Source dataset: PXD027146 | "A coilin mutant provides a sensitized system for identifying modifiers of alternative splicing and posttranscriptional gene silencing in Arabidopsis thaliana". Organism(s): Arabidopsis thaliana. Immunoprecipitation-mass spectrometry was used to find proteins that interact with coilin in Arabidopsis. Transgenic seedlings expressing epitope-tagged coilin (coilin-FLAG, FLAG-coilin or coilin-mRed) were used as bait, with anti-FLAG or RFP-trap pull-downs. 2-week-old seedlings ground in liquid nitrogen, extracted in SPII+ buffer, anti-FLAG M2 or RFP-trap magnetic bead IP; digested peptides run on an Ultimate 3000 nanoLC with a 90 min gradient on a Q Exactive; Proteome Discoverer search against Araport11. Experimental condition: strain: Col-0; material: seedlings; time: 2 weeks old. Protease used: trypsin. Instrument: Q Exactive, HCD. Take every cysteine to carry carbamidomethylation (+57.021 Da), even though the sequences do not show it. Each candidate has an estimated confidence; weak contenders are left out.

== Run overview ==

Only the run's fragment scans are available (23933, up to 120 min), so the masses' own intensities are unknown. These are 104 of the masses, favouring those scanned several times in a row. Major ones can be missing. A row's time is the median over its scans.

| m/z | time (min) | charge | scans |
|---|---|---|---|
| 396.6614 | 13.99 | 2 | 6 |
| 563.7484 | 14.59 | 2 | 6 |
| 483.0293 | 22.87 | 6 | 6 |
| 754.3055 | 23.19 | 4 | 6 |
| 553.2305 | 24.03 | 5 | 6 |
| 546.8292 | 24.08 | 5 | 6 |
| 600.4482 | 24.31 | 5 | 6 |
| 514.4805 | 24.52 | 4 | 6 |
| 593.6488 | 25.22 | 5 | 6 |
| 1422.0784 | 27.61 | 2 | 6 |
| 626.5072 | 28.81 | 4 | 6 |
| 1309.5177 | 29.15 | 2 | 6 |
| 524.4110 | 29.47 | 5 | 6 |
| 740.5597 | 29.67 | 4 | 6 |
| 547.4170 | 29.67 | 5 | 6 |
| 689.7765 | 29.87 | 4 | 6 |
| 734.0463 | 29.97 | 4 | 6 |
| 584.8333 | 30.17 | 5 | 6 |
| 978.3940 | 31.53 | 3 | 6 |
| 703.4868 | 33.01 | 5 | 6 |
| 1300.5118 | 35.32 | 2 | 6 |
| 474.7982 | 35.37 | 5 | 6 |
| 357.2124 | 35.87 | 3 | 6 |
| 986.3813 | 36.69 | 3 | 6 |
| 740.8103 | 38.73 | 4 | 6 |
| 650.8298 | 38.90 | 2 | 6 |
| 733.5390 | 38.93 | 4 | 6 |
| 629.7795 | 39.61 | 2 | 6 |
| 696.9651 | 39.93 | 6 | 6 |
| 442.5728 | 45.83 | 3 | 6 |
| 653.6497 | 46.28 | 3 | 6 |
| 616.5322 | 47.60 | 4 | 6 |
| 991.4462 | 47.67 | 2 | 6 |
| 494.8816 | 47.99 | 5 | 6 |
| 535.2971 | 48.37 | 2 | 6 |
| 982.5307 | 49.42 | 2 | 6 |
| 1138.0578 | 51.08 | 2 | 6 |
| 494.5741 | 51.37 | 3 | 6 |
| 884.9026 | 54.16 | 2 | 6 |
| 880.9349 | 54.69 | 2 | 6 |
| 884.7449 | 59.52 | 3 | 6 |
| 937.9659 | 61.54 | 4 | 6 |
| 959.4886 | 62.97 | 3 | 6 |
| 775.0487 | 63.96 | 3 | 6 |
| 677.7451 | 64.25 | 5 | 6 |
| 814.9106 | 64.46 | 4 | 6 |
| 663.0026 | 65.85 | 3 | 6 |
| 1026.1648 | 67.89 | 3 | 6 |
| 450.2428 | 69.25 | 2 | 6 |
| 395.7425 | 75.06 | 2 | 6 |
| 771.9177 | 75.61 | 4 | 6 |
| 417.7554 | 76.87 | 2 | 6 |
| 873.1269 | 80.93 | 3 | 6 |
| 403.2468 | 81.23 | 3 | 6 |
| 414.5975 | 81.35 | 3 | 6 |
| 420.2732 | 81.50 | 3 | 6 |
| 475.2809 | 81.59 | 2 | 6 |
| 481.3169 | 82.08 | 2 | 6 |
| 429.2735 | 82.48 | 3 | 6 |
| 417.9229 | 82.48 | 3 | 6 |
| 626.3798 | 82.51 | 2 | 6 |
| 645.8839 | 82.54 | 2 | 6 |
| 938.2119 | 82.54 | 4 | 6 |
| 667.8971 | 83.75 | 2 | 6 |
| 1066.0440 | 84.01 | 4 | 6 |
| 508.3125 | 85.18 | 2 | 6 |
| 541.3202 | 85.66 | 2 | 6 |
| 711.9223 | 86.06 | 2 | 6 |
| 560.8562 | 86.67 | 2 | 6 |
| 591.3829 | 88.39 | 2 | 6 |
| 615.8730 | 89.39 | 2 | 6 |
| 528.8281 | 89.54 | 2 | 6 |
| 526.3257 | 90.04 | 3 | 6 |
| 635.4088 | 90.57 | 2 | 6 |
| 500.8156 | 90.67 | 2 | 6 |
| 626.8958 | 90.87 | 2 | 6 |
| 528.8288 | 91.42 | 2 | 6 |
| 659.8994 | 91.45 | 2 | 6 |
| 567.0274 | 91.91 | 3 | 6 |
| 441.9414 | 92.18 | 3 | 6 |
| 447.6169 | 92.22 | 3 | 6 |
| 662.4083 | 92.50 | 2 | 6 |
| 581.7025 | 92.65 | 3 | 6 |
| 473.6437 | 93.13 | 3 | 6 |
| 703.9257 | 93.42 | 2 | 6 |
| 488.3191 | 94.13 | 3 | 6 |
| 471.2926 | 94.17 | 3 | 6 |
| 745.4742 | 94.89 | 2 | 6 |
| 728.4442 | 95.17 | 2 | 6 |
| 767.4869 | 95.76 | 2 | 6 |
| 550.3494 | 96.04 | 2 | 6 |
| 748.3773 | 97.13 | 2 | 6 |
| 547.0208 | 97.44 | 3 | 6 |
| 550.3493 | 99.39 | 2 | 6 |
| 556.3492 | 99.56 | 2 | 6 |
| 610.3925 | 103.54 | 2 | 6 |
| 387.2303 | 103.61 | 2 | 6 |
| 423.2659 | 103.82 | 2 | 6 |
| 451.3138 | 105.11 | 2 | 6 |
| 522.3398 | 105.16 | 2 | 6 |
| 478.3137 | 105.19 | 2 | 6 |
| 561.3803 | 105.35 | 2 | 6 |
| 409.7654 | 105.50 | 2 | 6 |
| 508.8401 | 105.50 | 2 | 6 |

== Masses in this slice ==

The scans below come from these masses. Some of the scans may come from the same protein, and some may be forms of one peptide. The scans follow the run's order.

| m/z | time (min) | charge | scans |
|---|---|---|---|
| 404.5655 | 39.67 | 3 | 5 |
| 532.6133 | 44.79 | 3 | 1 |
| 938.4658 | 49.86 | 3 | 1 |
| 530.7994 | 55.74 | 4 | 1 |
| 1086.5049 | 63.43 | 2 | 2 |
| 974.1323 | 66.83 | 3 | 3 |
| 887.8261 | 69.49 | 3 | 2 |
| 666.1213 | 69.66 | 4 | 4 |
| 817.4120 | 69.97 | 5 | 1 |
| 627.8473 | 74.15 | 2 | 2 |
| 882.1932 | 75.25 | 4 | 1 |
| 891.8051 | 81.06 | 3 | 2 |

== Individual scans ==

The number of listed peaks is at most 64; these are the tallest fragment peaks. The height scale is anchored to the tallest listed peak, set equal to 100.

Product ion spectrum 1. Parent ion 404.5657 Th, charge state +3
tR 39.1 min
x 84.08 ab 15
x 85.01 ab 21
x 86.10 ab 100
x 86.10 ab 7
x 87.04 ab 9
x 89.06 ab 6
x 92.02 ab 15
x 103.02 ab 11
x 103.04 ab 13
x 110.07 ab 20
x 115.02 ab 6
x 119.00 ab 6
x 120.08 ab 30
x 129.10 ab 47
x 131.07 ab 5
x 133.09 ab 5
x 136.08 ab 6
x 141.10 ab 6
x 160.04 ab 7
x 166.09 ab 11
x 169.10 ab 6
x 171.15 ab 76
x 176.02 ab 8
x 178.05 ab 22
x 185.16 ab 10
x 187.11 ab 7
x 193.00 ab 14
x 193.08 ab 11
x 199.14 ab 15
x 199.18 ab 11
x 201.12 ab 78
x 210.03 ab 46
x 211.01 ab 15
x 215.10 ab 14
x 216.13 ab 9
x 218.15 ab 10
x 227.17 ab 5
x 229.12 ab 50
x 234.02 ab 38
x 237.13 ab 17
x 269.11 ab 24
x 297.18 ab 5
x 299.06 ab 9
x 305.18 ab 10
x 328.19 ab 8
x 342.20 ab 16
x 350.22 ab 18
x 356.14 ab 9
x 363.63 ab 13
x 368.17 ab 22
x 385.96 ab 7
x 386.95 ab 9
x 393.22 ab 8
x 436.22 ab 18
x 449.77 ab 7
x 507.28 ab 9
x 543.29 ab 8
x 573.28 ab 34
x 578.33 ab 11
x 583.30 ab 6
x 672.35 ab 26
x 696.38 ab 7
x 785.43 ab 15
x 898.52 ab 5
Assigned peaks:
218.15: y_2
305.18: y_3
436.22: y_4
573.28: y_5
672.35: y_6
785.43: y_7
393.22: y_7^2
898.52: y_8
449.77: y_8^2
507.28: y_9^2
199.14: b_2
201.12: y_2-NH3
171.15: a_2
328.19: int(VDL)
342.20: int(DLI)
350.22: int(IVH)
356.14: int(HMS)
368.17: int(VHM)
84.08: immonium K-NH3
86.10: immonium L/I
110.07: immonium H
Proposed peptides: {"VVDLIVHMSKA": "99%"}
Source protein: Glyceraldehyde-3-phosphate dehydrogenase GAPC2, cytosolic (GAPC2, Q9FX54) (or a close relative)

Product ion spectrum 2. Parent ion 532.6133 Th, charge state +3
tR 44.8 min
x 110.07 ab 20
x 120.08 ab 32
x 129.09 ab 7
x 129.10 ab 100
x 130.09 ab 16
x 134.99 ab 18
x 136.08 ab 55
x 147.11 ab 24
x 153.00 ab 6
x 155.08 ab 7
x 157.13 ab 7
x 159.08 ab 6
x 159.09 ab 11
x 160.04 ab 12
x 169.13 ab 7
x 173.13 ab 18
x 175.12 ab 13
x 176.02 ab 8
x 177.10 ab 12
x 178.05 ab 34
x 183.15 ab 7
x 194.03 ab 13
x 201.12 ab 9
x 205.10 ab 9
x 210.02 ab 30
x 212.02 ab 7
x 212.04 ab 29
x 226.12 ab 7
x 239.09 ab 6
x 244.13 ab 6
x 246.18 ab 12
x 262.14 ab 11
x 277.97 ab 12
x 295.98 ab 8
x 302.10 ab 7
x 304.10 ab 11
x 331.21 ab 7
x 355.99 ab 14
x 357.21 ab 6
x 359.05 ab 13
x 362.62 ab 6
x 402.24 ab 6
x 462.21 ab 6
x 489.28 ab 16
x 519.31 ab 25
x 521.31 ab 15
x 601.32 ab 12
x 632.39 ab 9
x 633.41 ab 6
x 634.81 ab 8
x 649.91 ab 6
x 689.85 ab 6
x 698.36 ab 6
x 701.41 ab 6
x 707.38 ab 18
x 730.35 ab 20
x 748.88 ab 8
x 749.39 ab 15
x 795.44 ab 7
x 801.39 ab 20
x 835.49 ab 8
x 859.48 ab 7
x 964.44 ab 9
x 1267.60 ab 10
Assigned peaks:
147.11: y_1
246.18: y_2
521.31: y_4
707.38: y_5
835.49: y_6
1267.60: y_10
698.36: y_11^2
748.88: y_12^2
201.12: b_2
129.10: y_1-H2O
130.09: y_1-NH3
357.21: y_3-NH3
689.85: y_11-NH3^2
173.13: a_2
302.10: int(DDA)
462.21: int(WFQ)
120.08: immonium F
159.09: immonium W
Proposed peptides: {"VTKDDAMKWFQVK": "99%"}
Source protein: Large ribosomal subunit protein uL5z (RPL11A, P42795) (or a close relative)

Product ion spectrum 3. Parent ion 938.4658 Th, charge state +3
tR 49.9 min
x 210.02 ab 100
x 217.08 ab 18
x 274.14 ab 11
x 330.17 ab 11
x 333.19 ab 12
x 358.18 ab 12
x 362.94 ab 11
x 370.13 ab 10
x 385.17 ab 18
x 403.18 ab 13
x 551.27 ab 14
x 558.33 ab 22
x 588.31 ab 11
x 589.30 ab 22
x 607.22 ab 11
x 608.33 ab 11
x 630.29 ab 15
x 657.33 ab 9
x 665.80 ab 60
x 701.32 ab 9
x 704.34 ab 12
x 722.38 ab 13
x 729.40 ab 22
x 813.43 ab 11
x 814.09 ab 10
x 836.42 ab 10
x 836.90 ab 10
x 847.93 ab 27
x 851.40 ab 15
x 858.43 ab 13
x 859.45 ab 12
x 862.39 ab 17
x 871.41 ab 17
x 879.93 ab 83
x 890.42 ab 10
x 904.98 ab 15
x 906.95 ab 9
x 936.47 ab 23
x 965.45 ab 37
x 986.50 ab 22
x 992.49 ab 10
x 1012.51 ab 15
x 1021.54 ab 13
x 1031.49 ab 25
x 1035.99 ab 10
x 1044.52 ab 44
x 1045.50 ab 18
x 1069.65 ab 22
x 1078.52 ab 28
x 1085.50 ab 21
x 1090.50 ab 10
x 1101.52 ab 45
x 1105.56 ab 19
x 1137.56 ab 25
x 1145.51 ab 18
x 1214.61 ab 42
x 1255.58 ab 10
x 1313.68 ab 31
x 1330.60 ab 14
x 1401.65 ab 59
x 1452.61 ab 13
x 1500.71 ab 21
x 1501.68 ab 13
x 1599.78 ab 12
Assigned peaks:
333.19: y_3
558.33: y_5
729.40: y_7
858.43: y_8
986.50: y_9
1101.52: y_10
551.27: y_10^2
1214.61: y_11
1313.68: y_12
657.33: y_12^2
1145.51: b_10
630.29: b_11^2
1330.60: b_12
665.80: b_12^2
701.32: b_13^2
1500.71: b_14
1599.78: b_15
847.93: b_16-H2O^2
Proposed peptides: {"SNGMIIHYNDNAAVVIDQEGNPKGTR": "90%"}
Source protein: Large ribosomal subunit protein uL14c (rpl14, A0A8F5P2D6)

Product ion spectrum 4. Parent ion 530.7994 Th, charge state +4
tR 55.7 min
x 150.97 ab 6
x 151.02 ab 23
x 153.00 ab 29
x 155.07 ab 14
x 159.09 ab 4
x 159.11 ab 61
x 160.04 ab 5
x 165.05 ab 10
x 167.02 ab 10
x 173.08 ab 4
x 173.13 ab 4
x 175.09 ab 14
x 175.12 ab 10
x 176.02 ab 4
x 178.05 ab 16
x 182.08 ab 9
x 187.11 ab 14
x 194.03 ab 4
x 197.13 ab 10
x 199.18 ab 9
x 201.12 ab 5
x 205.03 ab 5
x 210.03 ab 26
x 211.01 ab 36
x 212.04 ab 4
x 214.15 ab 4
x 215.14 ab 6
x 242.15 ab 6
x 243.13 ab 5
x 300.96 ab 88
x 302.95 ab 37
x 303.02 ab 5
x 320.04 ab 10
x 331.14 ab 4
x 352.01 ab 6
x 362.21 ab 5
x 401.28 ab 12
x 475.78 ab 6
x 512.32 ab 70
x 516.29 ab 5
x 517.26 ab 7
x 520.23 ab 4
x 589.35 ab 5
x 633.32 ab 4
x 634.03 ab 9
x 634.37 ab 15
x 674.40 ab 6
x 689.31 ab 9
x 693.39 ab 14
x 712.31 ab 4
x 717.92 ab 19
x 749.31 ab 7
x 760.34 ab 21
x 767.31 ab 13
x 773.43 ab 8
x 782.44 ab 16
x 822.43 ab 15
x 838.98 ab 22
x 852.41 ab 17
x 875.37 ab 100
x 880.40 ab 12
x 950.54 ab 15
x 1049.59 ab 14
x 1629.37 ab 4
Assigned peaks:
175.12: y_1
401.28: y_3
693.39: y_5
822.43: y_6
950.54: y_7
475.78: y_7^2
1049.59: y_8
589.35: y_9^2
674.40: y_11^2
717.92: y_12^2
782.44: y_13^2
838.98: y_14^2
331.14: b_3
512.32: y_4-H2O
516.29: y_8-H2O^2
773.43: y_13-H2O^2
175.09: a_2
Proposed peptides: {"AMQLLESGLKVKEYELLR": "99%"}
Source protein: Large ribosomal subunit protein uL5z (RPL11A, P42795) (or a close relative)

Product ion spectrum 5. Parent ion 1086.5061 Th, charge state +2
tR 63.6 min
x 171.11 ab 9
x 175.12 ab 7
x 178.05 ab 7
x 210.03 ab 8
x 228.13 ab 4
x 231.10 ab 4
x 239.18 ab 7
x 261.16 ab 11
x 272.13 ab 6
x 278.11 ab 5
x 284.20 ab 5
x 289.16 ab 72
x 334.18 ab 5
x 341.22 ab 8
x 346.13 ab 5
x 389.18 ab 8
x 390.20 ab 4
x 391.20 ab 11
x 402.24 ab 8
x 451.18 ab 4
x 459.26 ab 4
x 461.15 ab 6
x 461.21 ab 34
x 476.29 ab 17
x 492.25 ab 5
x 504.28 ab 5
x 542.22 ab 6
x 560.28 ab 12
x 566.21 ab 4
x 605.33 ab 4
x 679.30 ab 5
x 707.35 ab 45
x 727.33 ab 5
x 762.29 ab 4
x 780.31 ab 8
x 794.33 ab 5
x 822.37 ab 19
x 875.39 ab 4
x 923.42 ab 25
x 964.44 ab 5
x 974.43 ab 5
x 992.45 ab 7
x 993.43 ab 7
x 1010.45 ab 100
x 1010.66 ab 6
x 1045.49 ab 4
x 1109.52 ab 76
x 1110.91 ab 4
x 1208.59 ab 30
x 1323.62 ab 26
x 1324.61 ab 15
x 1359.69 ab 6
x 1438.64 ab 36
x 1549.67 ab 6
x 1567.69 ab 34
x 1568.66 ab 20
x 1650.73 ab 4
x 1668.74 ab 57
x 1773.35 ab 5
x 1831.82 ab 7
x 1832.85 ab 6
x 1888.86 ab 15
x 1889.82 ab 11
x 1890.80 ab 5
Assigned peaks:
175.12: y_1
289.16: y_2
461.21: y_4
560.28: y_5
707.35: y_6
822.37: y_7
923.42: y_8
1010.45: y_9
1109.52: y_10
1208.59: y_11
1323.62: y_12
1438.64: y_13
1567.69: y_14
1668.74: y_15
1831.82: y_16
171.11: b_2
284.20: b_3
341.22: b_4
504.28: b_5
605.33: b_6
272.13: y_2-NH3
992.45: y_9-H2O
993.43: y_9-NH3
1549.67: y_14-H2O
1650.73: y_15-H2O
1045.49: b_10-H2O
476.29: a_5
231.10: int(TE)
334.18: int(LGY)
346.13: int(TED)
451.18: int(GYTE)
461.15: int(TEDD)
Proposed peptides: {"GILGYTEDDVVSTDFVGDNR": "99%"}
Source protein: Glyceraldehyde-3-phosphate dehydrogenase GAPC2, cytosolic (GAPC2, Q9FX54) (or a close relative)

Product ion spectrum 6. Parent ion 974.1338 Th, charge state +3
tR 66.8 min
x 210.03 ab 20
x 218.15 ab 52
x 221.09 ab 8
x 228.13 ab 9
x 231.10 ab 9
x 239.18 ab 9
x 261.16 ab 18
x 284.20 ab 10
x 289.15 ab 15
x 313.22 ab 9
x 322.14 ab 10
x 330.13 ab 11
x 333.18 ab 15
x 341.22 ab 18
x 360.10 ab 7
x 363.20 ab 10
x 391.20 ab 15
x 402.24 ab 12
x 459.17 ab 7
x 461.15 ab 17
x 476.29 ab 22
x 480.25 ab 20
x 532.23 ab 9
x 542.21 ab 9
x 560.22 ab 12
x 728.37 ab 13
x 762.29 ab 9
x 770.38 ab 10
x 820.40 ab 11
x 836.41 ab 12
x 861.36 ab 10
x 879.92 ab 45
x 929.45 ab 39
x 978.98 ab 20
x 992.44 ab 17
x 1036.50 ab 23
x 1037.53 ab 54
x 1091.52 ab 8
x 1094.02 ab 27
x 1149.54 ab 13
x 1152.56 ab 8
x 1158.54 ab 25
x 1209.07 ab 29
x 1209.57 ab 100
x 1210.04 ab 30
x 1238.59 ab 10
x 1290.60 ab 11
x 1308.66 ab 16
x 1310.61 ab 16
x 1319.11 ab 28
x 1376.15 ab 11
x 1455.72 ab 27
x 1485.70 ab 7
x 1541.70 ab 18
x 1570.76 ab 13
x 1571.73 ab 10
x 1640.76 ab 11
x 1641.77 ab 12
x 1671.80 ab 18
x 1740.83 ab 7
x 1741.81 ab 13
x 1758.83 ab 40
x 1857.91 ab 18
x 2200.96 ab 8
Against scan 5, this peptide measures about 748.38 Da heavier. Recurring here: scan 5's b_3 and b_4. Shifted by that mass: scan 5's y_2 to 1037.53 (y_9 here), y_4 to 1209.57 (y_11 here), y_5 to 1308.66 (y_12 here), y_6 to 1455.72 (y_13 here), y_7 to 1570.76 (y_14 here).
Assigned peaks:
218.15: y_2
333.18: y_3
480.25: y_4
1037.53: y_9
1152.56: y_10
1209.57: y_11
1308.66: y_12
1455.72: y_13
728.37: y_13^2
1570.76: y_14
1671.80: y_15
836.41: y_15^2
1758.83: y_16
879.92: y_16^2
1857.91: y_17
929.45: y_17^2
978.98: y_18^2
1036.50: y_19^2
1094.02: y_20^2
1158.54: y_21^2
1209.07: y_22^2
1290.60: y_23^2
1319.11: y_24^2
284.20: b_3
341.22: b_4
1740.83: y_16-H2O
1741.81: y_16-NH3
1149.54: y_21-H2O^2
1310.61: y_24-NH3^2
313.22: a_4
221.09: int(GY)
231.10: int(TE)
261.16: int(IF)
322.14: int(GYT)
330.13: int(DDV)
360.10: int(EDD)
459.17: int(EDDV)
461.15: int(TEDD)
Proposed peptides: {"GILGYTEDDVVSTDFVGDNRSSIFDAK": "99%"}
Source protein: Glyceraldehyde-3-phosphate dehydrogenase GAPC2, cytosolic (GAPC2, Q9FX54) (or a close relative)

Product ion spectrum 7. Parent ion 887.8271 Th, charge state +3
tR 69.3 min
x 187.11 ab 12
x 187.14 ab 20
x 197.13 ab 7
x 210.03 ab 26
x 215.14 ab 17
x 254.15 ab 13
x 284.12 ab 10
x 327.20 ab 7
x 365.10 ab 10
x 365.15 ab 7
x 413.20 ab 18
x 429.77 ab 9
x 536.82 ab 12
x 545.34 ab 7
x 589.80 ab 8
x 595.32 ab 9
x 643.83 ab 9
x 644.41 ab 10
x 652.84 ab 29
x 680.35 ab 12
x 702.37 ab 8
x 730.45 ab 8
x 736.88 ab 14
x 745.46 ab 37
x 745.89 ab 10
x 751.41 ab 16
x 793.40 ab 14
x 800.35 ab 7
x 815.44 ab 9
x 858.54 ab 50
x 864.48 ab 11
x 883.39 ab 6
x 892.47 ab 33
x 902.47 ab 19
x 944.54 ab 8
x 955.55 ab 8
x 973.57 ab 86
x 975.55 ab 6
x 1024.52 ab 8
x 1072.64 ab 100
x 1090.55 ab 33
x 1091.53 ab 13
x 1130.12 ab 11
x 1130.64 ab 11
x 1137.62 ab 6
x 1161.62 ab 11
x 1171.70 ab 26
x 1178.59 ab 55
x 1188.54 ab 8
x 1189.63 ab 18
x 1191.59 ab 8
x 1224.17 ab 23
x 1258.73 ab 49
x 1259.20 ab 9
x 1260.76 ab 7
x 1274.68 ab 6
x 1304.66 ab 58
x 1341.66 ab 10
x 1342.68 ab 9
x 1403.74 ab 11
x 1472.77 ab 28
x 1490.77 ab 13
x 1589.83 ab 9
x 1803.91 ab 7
Assigned peaks:
545.34: y_4
644.41: y_5
745.46: y_6
858.54: y_7
429.77: y_7^2
973.57: y_8
1072.64: y_9
536.82: y_9^2
1171.70: y_10
1258.73: y_11
1130.12: y_20^2
1224.17: y_22^2
1274.68: y_23^2
215.14: b_2
793.40: b_7
892.47: b_8
1189.63: b_11
595.32: b_11^2
1304.66: b_12
652.84: b_12^2
1403.74: b_13
702.37: b_13^2
1490.77: b_14
745.89: b_14^2
1589.83: b_15
1803.91: b_17
902.47: b_17^2
955.55: y_8-H2O
197.13: b_2-H2O
254.15: b_3-H2O
643.83: b_12-H2O^2
1472.77: b_14-H2O
736.88: b_14-H2O^2
187.14: a_2
864.48: a_8
187.11: int(VS)
413.20: int(PTVD)
Proposed peptides: {"LTGMSFRVPTVDVSVVDLTVRLEK": "99%"}
Source protein: Glyceraldehyde-3-phosphate dehydrogenase GAPC2, cytosolic (GAPC2, Q9FX54) (or a close relative)

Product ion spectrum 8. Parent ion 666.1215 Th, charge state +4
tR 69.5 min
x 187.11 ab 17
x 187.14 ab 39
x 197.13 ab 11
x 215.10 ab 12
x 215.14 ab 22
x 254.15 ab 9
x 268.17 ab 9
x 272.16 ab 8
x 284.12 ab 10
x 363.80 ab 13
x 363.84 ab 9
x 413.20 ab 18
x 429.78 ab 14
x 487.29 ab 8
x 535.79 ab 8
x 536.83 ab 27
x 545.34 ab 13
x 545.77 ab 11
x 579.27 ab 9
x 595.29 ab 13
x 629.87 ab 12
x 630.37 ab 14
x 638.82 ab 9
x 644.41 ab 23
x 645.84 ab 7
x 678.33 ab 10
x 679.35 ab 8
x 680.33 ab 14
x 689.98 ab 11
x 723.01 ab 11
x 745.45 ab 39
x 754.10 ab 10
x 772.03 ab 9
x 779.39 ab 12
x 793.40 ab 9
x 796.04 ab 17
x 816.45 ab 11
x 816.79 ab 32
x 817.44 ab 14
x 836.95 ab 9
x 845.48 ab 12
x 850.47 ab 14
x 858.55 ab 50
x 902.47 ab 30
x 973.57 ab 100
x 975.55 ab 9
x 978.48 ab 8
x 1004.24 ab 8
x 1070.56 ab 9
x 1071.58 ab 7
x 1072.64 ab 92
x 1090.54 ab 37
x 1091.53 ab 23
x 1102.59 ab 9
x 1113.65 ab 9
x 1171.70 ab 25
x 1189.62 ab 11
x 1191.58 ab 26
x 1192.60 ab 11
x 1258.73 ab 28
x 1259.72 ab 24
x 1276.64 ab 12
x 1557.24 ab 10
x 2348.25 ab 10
Same neutral mass as scan 7, at another charge and at about the same time. Shared peaks include scan 7's y_6, y_7, y_7^2, y_8, y_9, y_9^2, y_10 and y_11.
Assigned peaks:
545.34: y_4
644.41: y_5
745.45: y_6
858.55: y_7
429.78: y_7^2
973.57: y_8
487.29: y_8^2
1072.64: y_9
536.83: y_9^2
1171.70: y_10
1258.73: y_11
629.87: y_11^2
816.45: y_22^3
215.14: b_2
272.16: b_3
793.40: b_7
902.47: b_17^2
197.13: b_2-H2O
254.15: b_3-H2O
187.14: a_2
187.11: int(VS)
215.10: int(VD)
413.20: int(PTVD)
630.37: y_11^2 13C
Proposed peptides: {"LTGMSFRVPTVDVSVVDLTVRLEK": "99%"}
Source protein: Glyceraldehyde-3-phosphate dehydrogenase GAPC2, cytosolic (GAPC2, Q9FX54) (or a close relative)

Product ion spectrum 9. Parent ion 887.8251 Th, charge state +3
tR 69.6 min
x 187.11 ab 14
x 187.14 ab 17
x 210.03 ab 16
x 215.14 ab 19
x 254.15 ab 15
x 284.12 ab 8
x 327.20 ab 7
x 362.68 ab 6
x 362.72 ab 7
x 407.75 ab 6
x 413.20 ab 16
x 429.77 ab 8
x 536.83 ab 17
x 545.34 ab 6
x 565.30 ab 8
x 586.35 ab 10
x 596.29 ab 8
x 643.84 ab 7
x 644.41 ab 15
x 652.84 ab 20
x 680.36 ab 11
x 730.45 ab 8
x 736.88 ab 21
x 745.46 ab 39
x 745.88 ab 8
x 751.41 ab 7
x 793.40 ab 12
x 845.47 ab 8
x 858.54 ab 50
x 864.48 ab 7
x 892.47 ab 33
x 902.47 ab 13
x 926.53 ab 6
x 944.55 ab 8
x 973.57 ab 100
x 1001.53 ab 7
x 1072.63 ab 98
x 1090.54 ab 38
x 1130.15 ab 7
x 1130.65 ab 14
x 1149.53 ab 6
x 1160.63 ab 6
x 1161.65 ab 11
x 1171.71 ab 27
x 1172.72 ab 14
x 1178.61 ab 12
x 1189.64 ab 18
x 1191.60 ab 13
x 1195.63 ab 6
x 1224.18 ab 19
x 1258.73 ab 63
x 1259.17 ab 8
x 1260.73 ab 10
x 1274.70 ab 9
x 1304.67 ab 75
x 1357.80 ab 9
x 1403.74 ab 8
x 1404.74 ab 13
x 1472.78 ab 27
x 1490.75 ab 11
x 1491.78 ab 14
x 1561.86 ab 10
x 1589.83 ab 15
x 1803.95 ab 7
The same neutral mass as scan 8, in a different charge state and at about the same time. The peaks in common include scan 8's y_6, y_7, y_7^2, y_8, y_9, y_9^2, y_10 and y_11.
Assigned peaks:
545.34: y_4
644.41: y_5
745.46: y_6
858.54: y_7
429.77: y_7^2
973.57: y_8
1072.63: y_9
536.83: y_9^2
1171.71: y_10
586.35: y_10^2
1258.73: y_11
1357.80: y_12
1130.15: y_20^2
1224.18: y_22^2
1274.70: y_23^2
215.14: b_2
793.40: b_7
892.47: b_8
1189.64: b_11
1304.67: b_12
652.84: b_12^2
1403.74: b_13
1490.75: b_14
745.88: b_14^2
1589.83: b_15
1803.95: b_17
902.47: b_17^2
926.53: y_17-NH3^2
254.15: b_3-H2O
643.84: b_12-H2O^2
1472.78: b_14-H2O
736.88: b_14-H2O^2
187.14: a_2
864.48: a_8
1161.65: a_11
187.11: int(VS)
413.20: int(PTVD)
1130.65: y_20^2 13C
1404.74: b_13 13C
Proposed peptides: {"LTGMSFRVPTVDVSVVDLTVRLEK": "99%"}
Source protein: Glyceraldehyde-3-phosphate dehydrogenase GAPC2, cytosolic (GAPC2, Q9FX54) (or a close relative)

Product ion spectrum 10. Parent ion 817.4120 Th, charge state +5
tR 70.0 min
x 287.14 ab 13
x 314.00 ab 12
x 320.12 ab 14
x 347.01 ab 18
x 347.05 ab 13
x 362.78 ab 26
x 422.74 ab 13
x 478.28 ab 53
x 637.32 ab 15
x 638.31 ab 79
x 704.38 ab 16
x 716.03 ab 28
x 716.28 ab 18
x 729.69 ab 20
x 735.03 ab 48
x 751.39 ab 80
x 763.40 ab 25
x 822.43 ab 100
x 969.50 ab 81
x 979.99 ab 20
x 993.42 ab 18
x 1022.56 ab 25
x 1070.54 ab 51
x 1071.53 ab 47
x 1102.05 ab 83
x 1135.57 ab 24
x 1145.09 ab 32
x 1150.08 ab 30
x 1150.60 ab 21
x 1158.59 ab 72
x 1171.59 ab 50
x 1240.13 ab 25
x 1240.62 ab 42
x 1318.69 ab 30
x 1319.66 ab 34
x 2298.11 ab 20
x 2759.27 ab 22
Assigned peaks:
478.28: y_4
638.31: y_5
751.39: y_6
822.43: y_7
969.50: y_8
1171.59: y_10
1070.54: b_10
716.03: b_20^3
1102.05: b_21^2
735.03: b_21^3
1158.59: b_22^2
1240.13: b_23^2
1150.08: b_22-NH3^2
Proposed peptides: {"MITSKDHASVQLNIGHLDANGLYTGQFTTFALCGFVR": "90%"}
Source protein: Small ribosomal subunit protein eS21z (RPS21B, Q9M337)

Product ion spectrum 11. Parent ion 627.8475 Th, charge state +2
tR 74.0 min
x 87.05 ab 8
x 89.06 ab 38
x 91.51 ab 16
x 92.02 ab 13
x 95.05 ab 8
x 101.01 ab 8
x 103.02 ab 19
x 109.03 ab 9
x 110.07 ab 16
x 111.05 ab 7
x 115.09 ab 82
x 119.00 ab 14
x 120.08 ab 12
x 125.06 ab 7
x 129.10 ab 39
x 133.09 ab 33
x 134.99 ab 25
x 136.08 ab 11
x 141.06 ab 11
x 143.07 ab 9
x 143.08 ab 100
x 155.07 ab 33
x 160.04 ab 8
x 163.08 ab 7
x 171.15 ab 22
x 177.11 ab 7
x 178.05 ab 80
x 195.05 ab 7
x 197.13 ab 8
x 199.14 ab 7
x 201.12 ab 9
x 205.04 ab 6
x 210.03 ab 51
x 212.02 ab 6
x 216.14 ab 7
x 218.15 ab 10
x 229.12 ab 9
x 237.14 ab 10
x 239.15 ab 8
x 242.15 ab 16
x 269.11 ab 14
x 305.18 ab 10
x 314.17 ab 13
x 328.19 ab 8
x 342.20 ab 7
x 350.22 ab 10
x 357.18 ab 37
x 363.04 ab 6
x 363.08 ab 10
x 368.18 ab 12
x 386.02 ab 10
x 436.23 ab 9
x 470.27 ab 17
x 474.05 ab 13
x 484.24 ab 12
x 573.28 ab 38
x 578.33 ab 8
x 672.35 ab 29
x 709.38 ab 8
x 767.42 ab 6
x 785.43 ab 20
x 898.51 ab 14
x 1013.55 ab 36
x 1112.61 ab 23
Relative to scan 1, this peptide measures about 43.01 Da heavier. The peaks in common include that scan's y_2, y_3, y_4, y_5, y_6, y_7 and y_8. Moved by the same mass: that scan's b_2 to 242.15.
Assigned peaks:
218.15: y_2
305.18: y_3
436.23: y_4
573.28: y_5
672.35: y_6
785.43: y_7
898.51: y_8
1013.55: y_9
1112.61: y_10
143.08: b_1
242.15: b_2
357.18: b_3
470.27: b_4
201.12: y_2-NH3
767.42: y_7-H2O
115.09: a_1
216.14: int(SK)
229.12: int(DL)
237.14: int(VH)
269.11: int(HM)
328.19: int(VDL)
342.20: int(DLI)
350.22: int(IVH)
368.18: int(VHM)
484.24: int(HMSK)
110.07: immonium H
Proposed peptides: {"[Carbamyl]-VVDLIVHMSKA": "90%"}
Source protein: Glyceraldehyde-3-phosphate dehydrogenase GAPC2, cytosolic (GAPC2, Q9FX54) (or a close relative)

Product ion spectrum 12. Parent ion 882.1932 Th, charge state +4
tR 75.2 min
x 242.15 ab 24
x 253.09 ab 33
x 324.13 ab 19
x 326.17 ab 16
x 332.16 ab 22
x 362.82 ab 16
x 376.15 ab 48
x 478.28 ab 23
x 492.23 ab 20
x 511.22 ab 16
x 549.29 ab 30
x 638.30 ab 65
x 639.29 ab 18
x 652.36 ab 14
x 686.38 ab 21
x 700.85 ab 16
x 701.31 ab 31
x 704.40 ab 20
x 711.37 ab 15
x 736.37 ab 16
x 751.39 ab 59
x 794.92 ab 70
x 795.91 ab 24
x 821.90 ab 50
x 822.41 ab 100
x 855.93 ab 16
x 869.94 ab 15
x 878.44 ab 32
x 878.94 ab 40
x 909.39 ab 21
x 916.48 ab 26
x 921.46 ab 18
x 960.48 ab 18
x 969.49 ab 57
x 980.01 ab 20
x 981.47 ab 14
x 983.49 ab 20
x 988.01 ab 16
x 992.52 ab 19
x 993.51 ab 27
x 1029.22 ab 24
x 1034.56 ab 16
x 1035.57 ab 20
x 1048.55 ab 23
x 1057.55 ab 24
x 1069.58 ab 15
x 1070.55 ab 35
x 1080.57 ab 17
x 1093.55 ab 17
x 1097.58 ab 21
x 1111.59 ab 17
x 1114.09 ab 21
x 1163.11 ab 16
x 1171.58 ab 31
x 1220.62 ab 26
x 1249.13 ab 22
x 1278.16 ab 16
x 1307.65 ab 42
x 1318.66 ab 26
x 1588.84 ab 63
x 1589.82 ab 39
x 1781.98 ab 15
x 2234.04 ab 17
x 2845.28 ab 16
Assigned peaks:
478.28: y_4
638.30: y_5
751.39: y_6
822.41: y_7
969.49: y_8
1070.55: y_9
1171.58: y_10
1318.66: y_11
253.09: b_2
324.13: b_3
700.85: b_13^2
736.37: b_14^2
821.90: b_16^2
878.44: b_17^2
492.23: b_5-H2O
960.48: b_9-H2O
869.94: b_17-NH3^2
878.94: b_17^2 13C
Proposed peptides: {"DHASVQLNIGHLDANGLYTGQFTTFALCGFVR as its M+3 isotope": "90%"}
Source protein: Small ribosomal subunit protein eS21z (RPS21B, Q9M337) (or a close relative)

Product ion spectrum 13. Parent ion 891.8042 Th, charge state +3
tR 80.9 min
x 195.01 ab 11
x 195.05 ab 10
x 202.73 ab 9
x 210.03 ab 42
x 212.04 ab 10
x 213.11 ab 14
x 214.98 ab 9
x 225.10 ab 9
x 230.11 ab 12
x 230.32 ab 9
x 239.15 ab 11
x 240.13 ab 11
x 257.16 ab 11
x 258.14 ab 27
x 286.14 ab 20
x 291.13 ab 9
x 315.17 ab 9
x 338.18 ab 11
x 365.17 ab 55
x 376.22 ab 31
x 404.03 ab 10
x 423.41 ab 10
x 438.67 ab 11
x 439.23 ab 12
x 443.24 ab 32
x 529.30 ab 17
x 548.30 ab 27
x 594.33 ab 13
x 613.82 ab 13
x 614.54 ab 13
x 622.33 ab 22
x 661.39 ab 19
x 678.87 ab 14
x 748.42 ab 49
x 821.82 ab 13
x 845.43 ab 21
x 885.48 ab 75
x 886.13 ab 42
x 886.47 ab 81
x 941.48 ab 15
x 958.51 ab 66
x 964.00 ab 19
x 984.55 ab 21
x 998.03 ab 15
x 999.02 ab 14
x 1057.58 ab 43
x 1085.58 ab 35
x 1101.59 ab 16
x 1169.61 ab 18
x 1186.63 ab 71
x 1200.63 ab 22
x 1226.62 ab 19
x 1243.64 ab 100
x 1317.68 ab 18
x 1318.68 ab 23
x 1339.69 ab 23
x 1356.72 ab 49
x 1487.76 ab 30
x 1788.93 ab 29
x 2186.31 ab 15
Assigned peaks:
376.22: y_3
548.30: y_5
661.39: y_6
748.42: y_7
885.48: y_8
443.24: y_8^2
984.55: y_9
1085.58: y_10
1317.68: y_12
845.43: b_7
958.51: b_8
1057.58: b_9
529.30: b_9^2
1186.63: b_10
1243.64: b_11
622.33: b_11^2
1356.72: b_12
678.87: b_12^2
1487.76: b_13
1788.93: b_16
257.16: y_2-H2O
258.14: y_2-NH3
1200.63: y_22-H2O^2
941.48: b_8-NH3
1169.61: b_10-NH3
1226.62: b_11-NH3
613.82: b_11-NH3^2
1339.69: b_12-NH3
886.47: b_16-NH3^2
998.03: b_18-H2O^2
886.13: precursor-NH3^3
225.10: int(HS)
230.11: int(TQ)
286.14: int(VEG)
338.18: int(TVH)
439.23: int(TTVH)
1318.68: y_12 13C
Proposed peptides: {"[Carbamyl]-VINDRFGIVEGLMTTVHSITATQK": "70%"}
Source protein: Glyceraldehyde-3-phosphate dehydrogenase GAPC2, cytosolic (GAPC2, Q9FX54) (or a close relative), if the peptide is right

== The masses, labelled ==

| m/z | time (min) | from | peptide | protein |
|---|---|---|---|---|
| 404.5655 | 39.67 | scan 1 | VVDLIVHMSKA | GAPC2 (or a close relative) |
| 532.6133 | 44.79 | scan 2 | VTKDDAMKWFQVK | RPL11A (or a close relative) |
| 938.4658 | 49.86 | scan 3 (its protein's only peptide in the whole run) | SNGMIIHYNDNAAVVIDQEGNPKGTR | rpl14 (rests on one peptide) |
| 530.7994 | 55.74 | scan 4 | AMQLLESGLKVKEYELLR | RPL11A (or a close relative) |
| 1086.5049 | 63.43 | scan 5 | GILGYTEDDVVSTDFVGDNR | GAPC2 (or a close relative) |
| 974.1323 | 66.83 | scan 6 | GILGYTEDDVVSTDFVGDNRSSIFDAK | GAPC2 (or a close relative) |
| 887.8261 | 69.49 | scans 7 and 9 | LTGMSFRVPTVDVSVVDLTVRLEK | GAPC2 (or a close relative) |
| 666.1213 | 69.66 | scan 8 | LTGMSFRVPTVDVSVVDLTVRLEK | GAPC2 (or a close relative) |
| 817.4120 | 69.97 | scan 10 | MITSKDHASVQLNIGHLDANGLYTGQFTTFALCGFVR | RPS21B |
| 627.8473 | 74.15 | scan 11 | [Carbamyl]-VVDLIVHMSKA | GAPC2 (or a close relative) |
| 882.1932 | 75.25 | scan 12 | DHASVQLNIGHLDANGLYTGQFTTFALCGFVR as its M+3 isotope | RPS21B (or a close relative) |
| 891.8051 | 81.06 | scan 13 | [Carbamyl]-VINDRFGIVEGLMTTVHSITATQK (uncertain) | GAPC2 (or a close relative), if the peptide is right |

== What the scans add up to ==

- Scans 1, 5, 6, 7, 8, 9 and 11: 4 peptides of Glyceraldehyde-3-phosphate dehydrogenase GAPC2, cytosolic (GAPC2, Q9FX54). These scans cover residues 232-255, 276-302 and 328-338 of its 338 residues. Each could also come from a close relative. Scan 13 may belong here too.
- Scans 2 and 4: 2 peptides of Large ribosomal subunit protein uL5z (RPL11A, P42795). These scans cover residues 78-95 and 156-168 of its 182 residues. Each could also come from a close relative.
- Scans 10 and 12: 2 peptides of Small ribosomal subunit protein eS21z (RPS21B, Q9M337). These scans cover residues 23-59 of its 82 residues. 1 of the peptides could also come from a close relative.